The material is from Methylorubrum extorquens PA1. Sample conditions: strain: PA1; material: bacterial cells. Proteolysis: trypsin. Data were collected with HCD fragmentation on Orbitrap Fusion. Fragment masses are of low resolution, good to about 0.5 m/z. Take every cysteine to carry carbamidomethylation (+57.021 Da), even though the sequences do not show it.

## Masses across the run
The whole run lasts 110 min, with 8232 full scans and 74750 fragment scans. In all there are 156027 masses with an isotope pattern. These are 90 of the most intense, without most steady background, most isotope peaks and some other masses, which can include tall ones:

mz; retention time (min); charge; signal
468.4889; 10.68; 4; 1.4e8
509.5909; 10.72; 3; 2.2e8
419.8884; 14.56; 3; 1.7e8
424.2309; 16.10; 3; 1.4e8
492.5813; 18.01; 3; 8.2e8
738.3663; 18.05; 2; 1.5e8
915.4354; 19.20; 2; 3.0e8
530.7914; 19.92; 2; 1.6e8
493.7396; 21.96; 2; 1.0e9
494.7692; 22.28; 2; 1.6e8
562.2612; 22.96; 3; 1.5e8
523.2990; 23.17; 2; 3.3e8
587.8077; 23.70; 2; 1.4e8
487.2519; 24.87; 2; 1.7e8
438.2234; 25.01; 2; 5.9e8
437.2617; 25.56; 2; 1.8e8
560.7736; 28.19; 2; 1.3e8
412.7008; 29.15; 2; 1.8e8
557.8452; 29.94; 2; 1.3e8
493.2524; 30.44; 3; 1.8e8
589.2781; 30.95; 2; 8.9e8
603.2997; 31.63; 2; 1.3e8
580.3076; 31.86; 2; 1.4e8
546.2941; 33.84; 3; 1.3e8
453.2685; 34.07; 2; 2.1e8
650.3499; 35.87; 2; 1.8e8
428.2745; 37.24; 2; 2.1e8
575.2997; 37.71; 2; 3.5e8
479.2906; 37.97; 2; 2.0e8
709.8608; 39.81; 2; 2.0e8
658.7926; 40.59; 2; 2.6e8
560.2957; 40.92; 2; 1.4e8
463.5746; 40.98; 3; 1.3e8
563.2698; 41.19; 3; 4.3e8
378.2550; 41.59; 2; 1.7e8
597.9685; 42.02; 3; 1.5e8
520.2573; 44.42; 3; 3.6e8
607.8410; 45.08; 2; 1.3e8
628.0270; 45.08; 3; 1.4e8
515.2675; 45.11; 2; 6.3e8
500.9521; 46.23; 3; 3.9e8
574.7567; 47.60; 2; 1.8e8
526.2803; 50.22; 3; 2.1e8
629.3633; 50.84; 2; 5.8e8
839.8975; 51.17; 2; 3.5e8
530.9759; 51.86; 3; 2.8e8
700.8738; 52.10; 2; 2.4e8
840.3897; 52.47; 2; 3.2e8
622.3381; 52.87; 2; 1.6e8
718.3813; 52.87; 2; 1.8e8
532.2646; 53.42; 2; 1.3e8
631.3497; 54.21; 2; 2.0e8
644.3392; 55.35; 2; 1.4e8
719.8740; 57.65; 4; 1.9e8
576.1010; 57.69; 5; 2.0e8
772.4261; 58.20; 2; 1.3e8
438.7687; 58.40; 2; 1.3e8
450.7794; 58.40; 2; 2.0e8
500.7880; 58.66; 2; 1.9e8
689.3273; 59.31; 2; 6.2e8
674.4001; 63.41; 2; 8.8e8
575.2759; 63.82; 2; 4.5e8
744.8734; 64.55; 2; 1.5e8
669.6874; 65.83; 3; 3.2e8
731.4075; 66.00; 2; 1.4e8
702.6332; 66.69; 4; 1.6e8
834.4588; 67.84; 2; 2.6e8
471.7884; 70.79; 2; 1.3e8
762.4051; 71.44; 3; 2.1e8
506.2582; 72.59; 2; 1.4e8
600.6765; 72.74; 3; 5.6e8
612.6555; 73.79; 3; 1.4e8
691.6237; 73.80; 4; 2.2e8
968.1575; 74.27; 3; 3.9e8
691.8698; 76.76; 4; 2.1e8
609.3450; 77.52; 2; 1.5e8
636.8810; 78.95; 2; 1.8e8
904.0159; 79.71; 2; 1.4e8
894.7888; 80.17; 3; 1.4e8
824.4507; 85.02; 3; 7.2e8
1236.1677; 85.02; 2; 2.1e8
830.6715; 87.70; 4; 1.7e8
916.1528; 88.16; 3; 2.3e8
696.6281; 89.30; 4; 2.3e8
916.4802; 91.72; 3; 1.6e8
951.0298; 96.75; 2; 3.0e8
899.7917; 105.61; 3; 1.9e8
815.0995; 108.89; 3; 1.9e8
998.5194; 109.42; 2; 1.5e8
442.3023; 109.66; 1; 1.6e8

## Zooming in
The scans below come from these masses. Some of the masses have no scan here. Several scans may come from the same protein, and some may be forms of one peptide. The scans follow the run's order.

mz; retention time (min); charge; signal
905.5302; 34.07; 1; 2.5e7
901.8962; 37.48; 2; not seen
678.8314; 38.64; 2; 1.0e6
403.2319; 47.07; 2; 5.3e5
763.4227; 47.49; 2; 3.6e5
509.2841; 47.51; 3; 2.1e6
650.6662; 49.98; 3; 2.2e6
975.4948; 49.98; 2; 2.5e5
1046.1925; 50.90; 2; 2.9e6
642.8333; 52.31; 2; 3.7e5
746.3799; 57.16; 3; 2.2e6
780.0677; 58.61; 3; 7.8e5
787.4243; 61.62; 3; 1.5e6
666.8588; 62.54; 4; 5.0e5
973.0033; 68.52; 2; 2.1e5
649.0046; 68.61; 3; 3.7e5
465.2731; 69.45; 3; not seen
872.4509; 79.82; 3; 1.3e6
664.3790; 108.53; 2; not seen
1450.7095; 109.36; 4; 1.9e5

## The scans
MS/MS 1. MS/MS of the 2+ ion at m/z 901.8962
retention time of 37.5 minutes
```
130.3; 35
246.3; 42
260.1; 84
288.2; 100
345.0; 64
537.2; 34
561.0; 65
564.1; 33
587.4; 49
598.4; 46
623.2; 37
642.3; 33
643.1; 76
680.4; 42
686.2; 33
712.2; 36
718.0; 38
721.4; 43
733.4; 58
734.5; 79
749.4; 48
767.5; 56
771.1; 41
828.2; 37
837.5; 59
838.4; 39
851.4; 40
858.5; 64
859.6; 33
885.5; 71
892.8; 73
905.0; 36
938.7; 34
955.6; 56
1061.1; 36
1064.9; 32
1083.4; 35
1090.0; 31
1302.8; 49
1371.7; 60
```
Interpretation: TWGSPTMSPHCADEVK, 99%
What each peak is: y2 at 246.3, a2 at 260.1, b2 at 288.2, b3 at 345.0, y10 2+ at 587.4, y6 at 721.4, y15 2+ at 851.4, y7 at 858.5, y7 13C at 859.6, parent-H2O 2+ at 892.8, y8 at 955.6, y12 at 1371.7

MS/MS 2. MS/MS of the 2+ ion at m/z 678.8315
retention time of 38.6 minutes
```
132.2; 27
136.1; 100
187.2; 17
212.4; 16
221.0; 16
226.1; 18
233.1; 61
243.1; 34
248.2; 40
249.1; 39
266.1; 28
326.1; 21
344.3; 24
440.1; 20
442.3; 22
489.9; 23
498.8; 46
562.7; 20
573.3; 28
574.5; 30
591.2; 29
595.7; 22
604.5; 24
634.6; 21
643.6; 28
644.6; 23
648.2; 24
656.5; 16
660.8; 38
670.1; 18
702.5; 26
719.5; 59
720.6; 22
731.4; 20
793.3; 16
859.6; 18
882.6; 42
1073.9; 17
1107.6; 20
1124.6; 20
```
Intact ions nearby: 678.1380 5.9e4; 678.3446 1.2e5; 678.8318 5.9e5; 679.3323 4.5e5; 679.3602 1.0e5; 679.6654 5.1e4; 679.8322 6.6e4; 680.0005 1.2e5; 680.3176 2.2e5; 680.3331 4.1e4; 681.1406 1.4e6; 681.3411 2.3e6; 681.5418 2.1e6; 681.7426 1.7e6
Interpretation: QHPEVGAYNQTI, 99%
What each peak is: y1 at 132.2, immonium Y at 136.1, y2 at 233.1, b2-H2O at 248.2, b2 at 266.1, b9 2+ at 498.8, b10 2+ at 562.7, b5-H2O at 573.3, b5 at 591.2, b6 at 648.2, parent-H2O 2+ at 670.1, b7 at 719.5, b7 13C at 720.6, b8 at 882.6, b10 at 1124.6

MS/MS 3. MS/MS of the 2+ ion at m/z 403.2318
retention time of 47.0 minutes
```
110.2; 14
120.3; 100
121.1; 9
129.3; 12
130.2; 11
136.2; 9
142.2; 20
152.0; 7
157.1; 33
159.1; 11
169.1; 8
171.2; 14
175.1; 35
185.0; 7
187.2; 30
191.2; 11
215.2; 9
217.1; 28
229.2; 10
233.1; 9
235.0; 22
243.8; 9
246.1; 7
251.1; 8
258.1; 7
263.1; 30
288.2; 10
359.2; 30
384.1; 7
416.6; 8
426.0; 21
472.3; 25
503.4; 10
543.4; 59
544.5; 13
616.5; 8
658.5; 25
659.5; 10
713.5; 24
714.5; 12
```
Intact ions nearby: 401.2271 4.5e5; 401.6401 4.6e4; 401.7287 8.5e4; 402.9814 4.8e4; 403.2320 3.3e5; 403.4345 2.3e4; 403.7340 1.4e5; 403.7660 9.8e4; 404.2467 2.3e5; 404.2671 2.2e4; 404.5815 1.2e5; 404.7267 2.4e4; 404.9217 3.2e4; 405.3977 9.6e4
Interpretation: FDALLAR, 99%
What each peak is: y1-H2O at 157.1, y1 at 175.1, y2-NH3 at 229.2, y2 at 246.1, b2 at 263.1, y3 at 359.2, y4 at 472.3, y5 at 543.4, y5 13C at 544.5, y6 at 658.5, y6 13C at 659.5

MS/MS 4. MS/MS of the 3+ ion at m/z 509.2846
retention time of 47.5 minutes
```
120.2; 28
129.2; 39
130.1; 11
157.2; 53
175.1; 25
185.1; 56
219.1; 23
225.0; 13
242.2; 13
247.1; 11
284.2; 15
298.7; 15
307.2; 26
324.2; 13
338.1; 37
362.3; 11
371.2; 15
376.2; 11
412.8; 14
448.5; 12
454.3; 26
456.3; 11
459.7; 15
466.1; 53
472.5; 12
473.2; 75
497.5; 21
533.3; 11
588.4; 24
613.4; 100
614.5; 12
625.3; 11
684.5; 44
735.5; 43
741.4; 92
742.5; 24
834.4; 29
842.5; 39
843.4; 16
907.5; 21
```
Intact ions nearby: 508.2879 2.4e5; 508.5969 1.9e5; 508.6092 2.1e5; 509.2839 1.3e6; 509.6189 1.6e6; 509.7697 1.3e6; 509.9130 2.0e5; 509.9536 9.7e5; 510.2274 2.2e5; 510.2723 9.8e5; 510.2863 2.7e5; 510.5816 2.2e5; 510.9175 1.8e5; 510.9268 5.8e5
Interpretation: LKEIVTTGAFQYR, 99%
What each peak is: immonium F at 120.2, y1-H2O at 157.2, y1 at 175.1, b2 at 242.2, y4 2+ at 307.2, y2 at 338.1, b3 or y6 2+ at 371.2, b8-H2O 2+ or y7-H2O 2+ at 412.8, b9-H2O 2+ at 448.5, a4 at 456.3, y3 at 466.1, y8 2+ at 472.5, y4 at 613.4, y4 13C at 614.5, y5 or b6 at 684.5, y6 at 741.4, y6 13C at 742.5, b8 or y7 at 842.5

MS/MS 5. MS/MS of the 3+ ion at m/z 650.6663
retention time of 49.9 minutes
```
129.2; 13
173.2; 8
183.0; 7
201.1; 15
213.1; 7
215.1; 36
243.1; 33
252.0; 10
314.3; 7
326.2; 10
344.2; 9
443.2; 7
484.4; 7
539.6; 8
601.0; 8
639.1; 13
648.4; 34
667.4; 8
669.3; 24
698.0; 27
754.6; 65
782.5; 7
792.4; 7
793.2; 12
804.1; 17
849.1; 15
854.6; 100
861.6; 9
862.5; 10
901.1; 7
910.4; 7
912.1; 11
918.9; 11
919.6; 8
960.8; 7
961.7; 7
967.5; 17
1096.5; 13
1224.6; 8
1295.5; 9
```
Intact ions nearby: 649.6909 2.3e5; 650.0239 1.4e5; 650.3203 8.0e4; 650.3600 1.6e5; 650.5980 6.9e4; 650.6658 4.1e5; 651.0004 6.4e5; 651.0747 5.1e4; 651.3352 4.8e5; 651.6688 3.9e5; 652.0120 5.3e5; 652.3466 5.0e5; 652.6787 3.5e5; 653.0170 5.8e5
Interpretation: LETVLVAQEGKDEESFR, 99%
What each peak is: a2 at 215.1, b2 at 243.1, b3-H2O at 326.2, b3 at 344.2, b4 at 443.2, y8 2+ at 484.4, y11 2+ at 648.4, y5 at 667.4, y12 2+ or b13-H2O 2+ at 698.0, y13 2+ at 754.6, y14 2+ at 804.1, y15 2+ at 854.6, y7 at 910.4, y16 2+ at 918.9, y8 at 967.5, y9 at 1096.5, y10 at 1224.6, y11 at 1295.5

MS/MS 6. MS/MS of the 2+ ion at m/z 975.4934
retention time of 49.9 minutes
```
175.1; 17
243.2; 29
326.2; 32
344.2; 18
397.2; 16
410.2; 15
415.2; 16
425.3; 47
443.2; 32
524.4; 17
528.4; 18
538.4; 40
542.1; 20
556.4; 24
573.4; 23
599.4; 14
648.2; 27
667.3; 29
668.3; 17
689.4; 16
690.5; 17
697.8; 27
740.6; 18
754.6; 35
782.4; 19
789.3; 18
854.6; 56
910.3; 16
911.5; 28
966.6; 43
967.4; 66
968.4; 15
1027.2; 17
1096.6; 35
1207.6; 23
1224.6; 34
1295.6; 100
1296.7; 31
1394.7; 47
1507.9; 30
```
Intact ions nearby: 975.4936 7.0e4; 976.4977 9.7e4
Same neutral mass as scan 5, at another charge and at about the same time. Shared peaks include scan 5's b3, b4, y5, y8, y9, y10, y11 and y13 2+.
Interpretation: LETVLVAQEGKDEESFR, 99%
What each peak is: y1 at 175.1, b2 at 243.2, b3-H2O at 326.2, b3 at 344.2, a4 at 415.2, b4-H2O at 425.3, b4 at 443.2, a5 at 528.4, y4 at 538.4, b5 at 556.4, y5 at 667.3, y12 2+ at 697.8, y13 2+ at 754.6, y6 at 782.4, b8 or y15 2+ at 854.6, y7 or y16-H2O 2+ at 910.3, parent-H2O 2+ at 966.6, y8 at 967.4, y8 13C at 968.4, y9 at 1096.6, y10-NH3 at 1207.6, y10 at 1224.6, y11 at 1295.6, y11 13C at 1296.7, y12 at 1394.7, y13 at 1507.9

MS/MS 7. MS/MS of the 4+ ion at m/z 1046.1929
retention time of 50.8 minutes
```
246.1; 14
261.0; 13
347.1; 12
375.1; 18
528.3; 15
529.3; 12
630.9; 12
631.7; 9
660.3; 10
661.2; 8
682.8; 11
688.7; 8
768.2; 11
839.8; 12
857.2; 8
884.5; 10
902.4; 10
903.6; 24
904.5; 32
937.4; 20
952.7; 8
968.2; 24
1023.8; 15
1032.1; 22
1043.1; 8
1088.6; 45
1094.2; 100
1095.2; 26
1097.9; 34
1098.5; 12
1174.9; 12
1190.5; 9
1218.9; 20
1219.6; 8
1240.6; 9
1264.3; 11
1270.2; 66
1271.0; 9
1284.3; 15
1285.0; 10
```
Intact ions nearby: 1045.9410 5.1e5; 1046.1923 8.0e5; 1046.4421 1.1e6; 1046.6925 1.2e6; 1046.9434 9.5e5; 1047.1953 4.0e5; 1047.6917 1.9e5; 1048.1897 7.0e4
Interpretation: no confident match

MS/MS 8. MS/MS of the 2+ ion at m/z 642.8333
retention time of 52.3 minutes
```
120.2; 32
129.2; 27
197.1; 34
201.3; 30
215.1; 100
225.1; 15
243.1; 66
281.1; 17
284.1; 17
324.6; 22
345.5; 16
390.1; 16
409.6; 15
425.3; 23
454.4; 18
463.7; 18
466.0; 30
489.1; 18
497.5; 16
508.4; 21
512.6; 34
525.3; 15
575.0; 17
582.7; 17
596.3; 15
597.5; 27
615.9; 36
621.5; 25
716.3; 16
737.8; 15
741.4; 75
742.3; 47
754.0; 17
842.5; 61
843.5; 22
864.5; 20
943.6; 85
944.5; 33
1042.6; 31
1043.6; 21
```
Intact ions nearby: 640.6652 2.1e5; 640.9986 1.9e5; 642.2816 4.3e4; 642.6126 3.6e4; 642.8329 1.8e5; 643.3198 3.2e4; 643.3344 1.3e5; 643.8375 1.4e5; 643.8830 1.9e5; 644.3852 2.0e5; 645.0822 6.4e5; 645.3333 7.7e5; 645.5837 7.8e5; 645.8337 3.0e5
Interpretation: EIVTTGAFQYR, 99%
What each peak is: immonium F at 120.2, a2 at 215.1, b2-H2O at 225.1, b2 at 243.1, b4-H2O at 425.3, y3 at 466.0, y4-NH3 at 596.3, y6 at 741.4, y6 13C at 742.3, y7 at 842.5, y7 13C at 843.5, y8 at 943.6, y8 13C at 944.5, y9 at 1042.6, y9 13C at 1043.6

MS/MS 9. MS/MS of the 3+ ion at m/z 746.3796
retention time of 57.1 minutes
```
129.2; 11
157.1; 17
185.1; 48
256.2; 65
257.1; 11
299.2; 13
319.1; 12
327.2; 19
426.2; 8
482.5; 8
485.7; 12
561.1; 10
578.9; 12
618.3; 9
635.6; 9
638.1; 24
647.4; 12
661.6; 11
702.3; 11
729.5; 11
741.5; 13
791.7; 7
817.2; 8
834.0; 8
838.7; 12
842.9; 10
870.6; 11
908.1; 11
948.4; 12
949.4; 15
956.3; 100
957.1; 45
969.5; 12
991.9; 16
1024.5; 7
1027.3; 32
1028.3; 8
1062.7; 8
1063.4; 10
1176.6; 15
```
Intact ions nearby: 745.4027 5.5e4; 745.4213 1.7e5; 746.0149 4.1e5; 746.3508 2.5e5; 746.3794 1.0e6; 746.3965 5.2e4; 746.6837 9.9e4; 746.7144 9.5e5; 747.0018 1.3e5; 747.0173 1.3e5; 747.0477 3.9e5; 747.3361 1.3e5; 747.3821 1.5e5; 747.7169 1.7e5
Interpretation: LAAAPEQSGHVDLMDAQTALAK, 90%
What each peak is: a2 at 157.1, b2 at 185.1, b3 at 256.2, a4 at 299.2, b4 at 327.2, y18 3+ or y12 2+ at 638.1, y19 3+ at 661.6, y7 at 702.3, y8 at 817.2, y16-H2O 2+ at 834.0, y16 2+ at 842.9, y9 at 948.4, y18 2+ at 956.3, y19 2+ at 991.9, y20 2+ at 1027.3, y21 2+ at 1062.7, y11 or b12 at 1176.6

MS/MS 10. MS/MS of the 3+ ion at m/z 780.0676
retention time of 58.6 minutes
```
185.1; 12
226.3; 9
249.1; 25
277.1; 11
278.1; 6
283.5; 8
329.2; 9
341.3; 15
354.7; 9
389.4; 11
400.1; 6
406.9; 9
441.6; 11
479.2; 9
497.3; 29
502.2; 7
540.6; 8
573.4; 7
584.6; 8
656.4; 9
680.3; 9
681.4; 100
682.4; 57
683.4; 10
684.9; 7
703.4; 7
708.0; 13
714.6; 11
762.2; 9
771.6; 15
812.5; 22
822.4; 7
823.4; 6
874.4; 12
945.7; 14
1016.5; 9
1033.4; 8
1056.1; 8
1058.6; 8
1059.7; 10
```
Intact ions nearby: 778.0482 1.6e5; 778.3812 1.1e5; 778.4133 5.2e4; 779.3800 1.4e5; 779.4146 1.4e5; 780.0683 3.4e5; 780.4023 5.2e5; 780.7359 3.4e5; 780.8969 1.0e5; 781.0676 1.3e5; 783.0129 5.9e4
Interpretation: YITDVPKPAEGAGGGLMPSPAPGR, 90%
What each peak is: a2 or y5 2+ at 249.1, b2 at 277.1, y3 at 329.2, y7 2+ at 341.3, y4 at 400.1, y8 2+ at 406.9, y5-H2O at 479.2, y5 at 497.3, y13 2+ at 584.6, y7 at 681.4, y7 13C at 682.4, y8 at 812.5, y19 2+ at 874.4

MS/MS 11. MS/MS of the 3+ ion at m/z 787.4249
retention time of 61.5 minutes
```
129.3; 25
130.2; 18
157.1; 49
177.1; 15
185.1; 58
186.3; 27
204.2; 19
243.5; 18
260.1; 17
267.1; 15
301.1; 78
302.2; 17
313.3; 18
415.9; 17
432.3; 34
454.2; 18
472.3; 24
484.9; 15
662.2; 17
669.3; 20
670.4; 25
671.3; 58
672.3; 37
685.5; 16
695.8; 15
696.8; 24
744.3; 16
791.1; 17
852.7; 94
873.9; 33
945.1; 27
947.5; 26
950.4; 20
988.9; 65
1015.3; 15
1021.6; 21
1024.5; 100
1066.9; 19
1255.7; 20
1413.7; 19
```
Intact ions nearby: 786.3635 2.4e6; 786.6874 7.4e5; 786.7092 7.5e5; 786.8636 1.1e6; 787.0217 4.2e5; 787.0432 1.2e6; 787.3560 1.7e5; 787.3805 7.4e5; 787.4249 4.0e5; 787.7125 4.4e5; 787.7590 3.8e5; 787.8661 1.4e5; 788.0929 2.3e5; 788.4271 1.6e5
Interpretation: ALEASGEPVGGHPITSLVTVNGVR, 90%
What each peak is: a2 or y1-H2O at 157.1, b2 at 185.1, y3-H2O at 313.3, b5-H2O at 454.2, b5 at 472.3, b11 2+ at 484.9, y13 2+ at 696.8, y7 at 744.3, y19 2+ at 945.1, b11-H2O at 950.4, y20 2+ at 988.9, y21-H2O 2+ or b21 2+ at 1015.3, y21 2+ at 1024.5, y12 at 1255.7

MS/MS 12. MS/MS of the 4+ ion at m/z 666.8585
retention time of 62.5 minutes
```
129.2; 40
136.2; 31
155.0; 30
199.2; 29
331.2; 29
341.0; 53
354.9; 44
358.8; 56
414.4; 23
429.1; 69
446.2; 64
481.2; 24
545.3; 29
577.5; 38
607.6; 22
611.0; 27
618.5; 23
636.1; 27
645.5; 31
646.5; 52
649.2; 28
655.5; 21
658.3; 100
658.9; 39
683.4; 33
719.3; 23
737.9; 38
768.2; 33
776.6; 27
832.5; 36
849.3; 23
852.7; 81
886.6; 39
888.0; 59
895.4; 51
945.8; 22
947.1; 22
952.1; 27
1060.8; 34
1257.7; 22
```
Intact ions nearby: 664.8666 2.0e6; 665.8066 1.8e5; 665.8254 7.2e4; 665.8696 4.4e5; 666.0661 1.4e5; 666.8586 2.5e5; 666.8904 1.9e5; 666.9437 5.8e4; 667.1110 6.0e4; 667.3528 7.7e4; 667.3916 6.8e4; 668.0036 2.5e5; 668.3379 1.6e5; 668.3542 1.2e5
Interpretation: FRALEASGEPVGGHPITSLVTVN[Deamidated]GVR, 90%
What each peak is: y3 at 331.2, y4 at 446.2, b9 2+ at 481.2, y5 at 545.3, y6 at 646.5, y21 3+ at 683.4, b8 at 832.5, y17 2+ at 852.7, y19 2+ at 945.8, b21 2+ at 1060.8

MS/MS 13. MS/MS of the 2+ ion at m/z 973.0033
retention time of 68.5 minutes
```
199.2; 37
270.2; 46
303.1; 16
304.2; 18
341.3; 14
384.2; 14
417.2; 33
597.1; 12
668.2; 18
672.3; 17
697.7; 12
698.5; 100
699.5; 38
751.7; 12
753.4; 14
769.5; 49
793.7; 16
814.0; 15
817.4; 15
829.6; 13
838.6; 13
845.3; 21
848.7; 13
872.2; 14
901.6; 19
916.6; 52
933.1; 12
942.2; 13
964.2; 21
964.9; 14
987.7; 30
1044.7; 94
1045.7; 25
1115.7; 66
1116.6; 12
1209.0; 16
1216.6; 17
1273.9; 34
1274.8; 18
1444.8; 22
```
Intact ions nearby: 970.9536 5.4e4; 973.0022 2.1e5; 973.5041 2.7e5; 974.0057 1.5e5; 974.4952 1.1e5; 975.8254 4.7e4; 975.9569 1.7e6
Interpretation: VVAACGNGTAGAFAPALLER, 99%
What each peak is: b2 at 199.2, b3 at 270.2, y2 at 304.2, b4 at 341.3, y3 at 417.2, b7 at 672.3, y6 at 698.5, y6 13C at 699.5, y7 at 769.5, y17-H2O 2+ at 829.6, y17 2+ at 838.6, y8 at 916.6, parent-H2O 2+ at 964.2, y9 at 987.7, y10 at 1044.7, y10 13C at 1045.7, y11 at 1115.7, y11 13C at 1116.6, y12 at 1216.6, y13 at 1273.9, y13 13C at 1274.8, y15 at 1444.8

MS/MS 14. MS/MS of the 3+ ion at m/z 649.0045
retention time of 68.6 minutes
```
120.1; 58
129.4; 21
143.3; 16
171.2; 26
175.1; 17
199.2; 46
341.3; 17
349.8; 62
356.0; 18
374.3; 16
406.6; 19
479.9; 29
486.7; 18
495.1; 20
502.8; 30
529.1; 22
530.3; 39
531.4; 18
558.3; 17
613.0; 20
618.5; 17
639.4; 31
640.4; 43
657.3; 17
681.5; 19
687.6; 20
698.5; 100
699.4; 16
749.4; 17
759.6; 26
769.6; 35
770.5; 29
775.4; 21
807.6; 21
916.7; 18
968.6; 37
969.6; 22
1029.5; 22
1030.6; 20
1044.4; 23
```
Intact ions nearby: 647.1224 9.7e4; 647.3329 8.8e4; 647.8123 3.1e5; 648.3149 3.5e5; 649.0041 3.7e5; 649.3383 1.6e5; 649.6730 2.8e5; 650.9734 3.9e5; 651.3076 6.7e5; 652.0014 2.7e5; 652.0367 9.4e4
Same neutral mass as scan 13, at another charge and at about the same time. Recurring here: that scan's b2, b4, y6, y7 and y8.
Interpretation: VVAACGNGTAGAFAPALLER, 90%
What each peak is: immonium F at 120.1, a2 or b4 2+ at 171.2, y1 at 175.1, b2 at 199.2, b4 at 341.3, y6 2+ at 349.8, b11 2+ at 479.9, y4 at 530.3, y4 13C at 531.4, b6 or y11 2+ at 558.3, y6-NH3 at 681.5, y6 at 698.5, y6 13C at 699.4, y7 at 769.6, y8 at 916.7, b12 at 1029.5

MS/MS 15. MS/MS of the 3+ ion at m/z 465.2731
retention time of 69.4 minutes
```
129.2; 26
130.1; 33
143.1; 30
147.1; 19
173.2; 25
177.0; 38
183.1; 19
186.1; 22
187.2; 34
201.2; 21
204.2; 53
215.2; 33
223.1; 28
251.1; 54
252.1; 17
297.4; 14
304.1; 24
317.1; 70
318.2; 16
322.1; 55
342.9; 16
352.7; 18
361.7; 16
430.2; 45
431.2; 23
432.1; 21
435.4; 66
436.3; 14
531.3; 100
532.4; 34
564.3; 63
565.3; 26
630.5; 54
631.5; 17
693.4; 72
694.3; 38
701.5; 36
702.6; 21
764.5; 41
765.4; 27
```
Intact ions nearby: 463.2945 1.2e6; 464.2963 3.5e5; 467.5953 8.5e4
Interpretation: HIALEEAVTLLGK, 99%
What each peak is: y1-H2O at 129.2, y1 at 147.1, y2-H2O at 186.1, y2 at 204.2, a2 at 223.1, b2 at 251.1, b3-H2O at 304.1, y3 at 317.1, b3 at 322.1, y4 at 430.2, b4 at 435.4, b4 13C at 436.3, y5 at 531.3, y5 13C at 532.4, b5 at 564.3, b5 13C at 565.3, y6 at 630.5, y6 13C at 631.5, b6 at 693.4, b6 13C at 694.3, y7 at 701.5, y7 13C at 702.6, b7 at 764.5

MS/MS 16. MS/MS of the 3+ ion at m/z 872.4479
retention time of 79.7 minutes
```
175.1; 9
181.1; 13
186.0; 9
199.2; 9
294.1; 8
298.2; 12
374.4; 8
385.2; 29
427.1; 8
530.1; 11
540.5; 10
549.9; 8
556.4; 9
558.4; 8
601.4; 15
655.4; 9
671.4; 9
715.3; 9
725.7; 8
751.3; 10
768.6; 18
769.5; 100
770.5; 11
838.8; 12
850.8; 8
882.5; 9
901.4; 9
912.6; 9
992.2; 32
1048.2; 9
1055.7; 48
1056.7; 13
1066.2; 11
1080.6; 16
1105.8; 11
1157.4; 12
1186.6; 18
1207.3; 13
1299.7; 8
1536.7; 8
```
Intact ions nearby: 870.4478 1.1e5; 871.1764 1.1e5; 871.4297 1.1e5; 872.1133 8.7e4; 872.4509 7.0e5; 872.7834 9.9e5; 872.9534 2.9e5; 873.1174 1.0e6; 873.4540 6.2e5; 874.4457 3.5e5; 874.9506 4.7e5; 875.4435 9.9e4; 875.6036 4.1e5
Interpretation: TTLDDLALHPDDEVPTLPAAVQQR, 90%
What each peak is: y1 at 175.1, b2-NH3 at 186.0, b3-H2O at 298.2, y7 2+ at 385.2, y5 at 601.4, y6-NH3 or y12 2+ at 655.4, b14 2+ at 768.6, y7 at 769.5, y7 13C at 770.5, y23 3+ at 838.8, y8 at 882.5, y10 at 1080.6, b22 2+ at 1157.4, y22 2+ at 1207.3

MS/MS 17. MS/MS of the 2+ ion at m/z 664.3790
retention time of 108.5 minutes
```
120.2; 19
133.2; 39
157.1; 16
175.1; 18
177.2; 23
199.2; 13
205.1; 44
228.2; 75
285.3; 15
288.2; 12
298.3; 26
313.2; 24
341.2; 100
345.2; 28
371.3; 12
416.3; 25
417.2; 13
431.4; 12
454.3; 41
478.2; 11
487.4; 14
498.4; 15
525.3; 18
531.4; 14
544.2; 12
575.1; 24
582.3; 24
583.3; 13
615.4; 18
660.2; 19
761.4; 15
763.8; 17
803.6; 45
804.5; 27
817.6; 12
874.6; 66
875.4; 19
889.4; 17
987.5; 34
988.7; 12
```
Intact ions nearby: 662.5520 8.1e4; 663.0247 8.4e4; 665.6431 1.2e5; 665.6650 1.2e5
Interpretation: [Carbamyl]-LALIAGMQAAGLR, 90%
What each peak is: b1 at 157.1, y1 at 175.1, b2 at 228.2, y2 at 288.2, a3 at 313.2, b3 at 341.2, y3 at 345.2, y4 at 416.3, b4 at 454.3, y5 at 487.4, b5 at 525.3, b6 at 582.3, y6 at 615.4, y8 at 803.6, y8 13C at 804.5, y9 at 874.6, y9 13C at 875.4, y10 at 987.5

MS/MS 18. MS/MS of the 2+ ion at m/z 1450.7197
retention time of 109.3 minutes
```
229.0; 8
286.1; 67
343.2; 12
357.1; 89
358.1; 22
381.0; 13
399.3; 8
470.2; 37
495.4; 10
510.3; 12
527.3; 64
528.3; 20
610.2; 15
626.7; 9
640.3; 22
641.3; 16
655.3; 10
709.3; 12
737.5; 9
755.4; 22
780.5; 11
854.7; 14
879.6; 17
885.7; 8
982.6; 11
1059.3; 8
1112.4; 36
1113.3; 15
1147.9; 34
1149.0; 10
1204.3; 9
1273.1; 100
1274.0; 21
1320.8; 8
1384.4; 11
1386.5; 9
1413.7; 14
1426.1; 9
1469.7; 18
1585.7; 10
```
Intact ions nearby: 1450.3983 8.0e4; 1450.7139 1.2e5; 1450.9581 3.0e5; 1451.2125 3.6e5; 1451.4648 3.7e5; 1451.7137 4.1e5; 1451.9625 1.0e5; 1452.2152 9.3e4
Interpretation: no reliable match

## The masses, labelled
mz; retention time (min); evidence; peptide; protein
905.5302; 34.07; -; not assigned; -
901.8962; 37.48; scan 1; TWGSPTMSPHCADEVK; Phosphomannomutase/phosphoglucomutase (A0AAX3WEF5)
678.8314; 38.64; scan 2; QHPEVGAYNQTI; Phosphomannomutase/phosphoglucomutase (A0AAX3WEF5)
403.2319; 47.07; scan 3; FDALLAR; RNA polymerase sigma factor (A0AAX3WHX2)
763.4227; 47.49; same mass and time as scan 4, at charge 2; LKEIVTTGAFQYR; Phosphomannomutase/phosphoglucomutase (A0AAX3WEF5)
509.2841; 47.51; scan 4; LKEIVTTGAFQYR; Phosphomannomutase/phosphoglucomutase (A0AAX3WEF5)
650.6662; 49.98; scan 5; LETVLVAQEGKDEESFR; RNA polymerase sigma factor (A0AAX3WHX2)
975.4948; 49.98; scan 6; LETVLVAQEGKDEESFR; RNA polymerase sigma factor (A0AAX3WHX2)
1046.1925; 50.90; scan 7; not assigned; -
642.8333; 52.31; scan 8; EIVTTGAFQYR; Phosphomannomutase/phosphoglucomutase (A0AAX3WEF5)
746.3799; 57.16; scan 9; LAAAPEQSGHVDLMDAQTALAK; RNA polymerase sigma factor (A0AAX3WHX2)
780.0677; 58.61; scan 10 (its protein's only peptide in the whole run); YITDVPKPAEGAGGGLMPSPAPGR; Cellulose biosynthesis protein BcsN (A0A2N9AVL6) (rests on one peptide)
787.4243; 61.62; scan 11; ALEASGEPVGGHPITSLVTVNGVR; Phosphomannomutase/phosphoglucomutase (A0AAX3WEF5)
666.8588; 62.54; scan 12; FRALEASGEPVGGHPITSLVTVN[Deamidated]GVR; Phosphomannomutase/phosphoglucomutase (A0AAX3WEF5)
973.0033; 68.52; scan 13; VVAACGNGTAGAFAPALLER; Phosphomannomutase/phosphoglucomutase (A0AAX3WEF5)
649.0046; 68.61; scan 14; VVAACGNGTAGAFAPALLER; Phosphomannomutase/phosphoglucomutase (A0AAX3WEF5)
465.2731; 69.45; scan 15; HIALEEAVTLLGK; tsaB
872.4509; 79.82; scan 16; TTLDDLALHPDDEVPTLPAAVQQR; RNA polymerase sigma factor (A0AAX3WHX2)
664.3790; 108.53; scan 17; [Carbamyl]-LALIAGMQAAGLR; Phosphomannomutase/phosphoglucomutase (A0AAX3WEF5)
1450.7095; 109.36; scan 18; not assigned; -

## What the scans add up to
- Scans 1, 2, 4, 8, 11, 12, 13, 14 and 17: 8 peptides of Phosphomannomutase/phosphoglucomutase (KEC54_23145, A0AAX3WEF5, Methylorubrum extorquens). These scans cover residues 87-99, 156-168, 200-219, 399-414, 425-450 and 496-507 of its 507 residues.
- Scans 3, 5, 6, 9 and 16: 4 peptides of RNA polymerase sigma factor (KEC54_27850, A0AAX3WHX2, Methylorubrum extorquens). These scans cover residues 4-27, 50-73 and 155-176 of its 248 residues.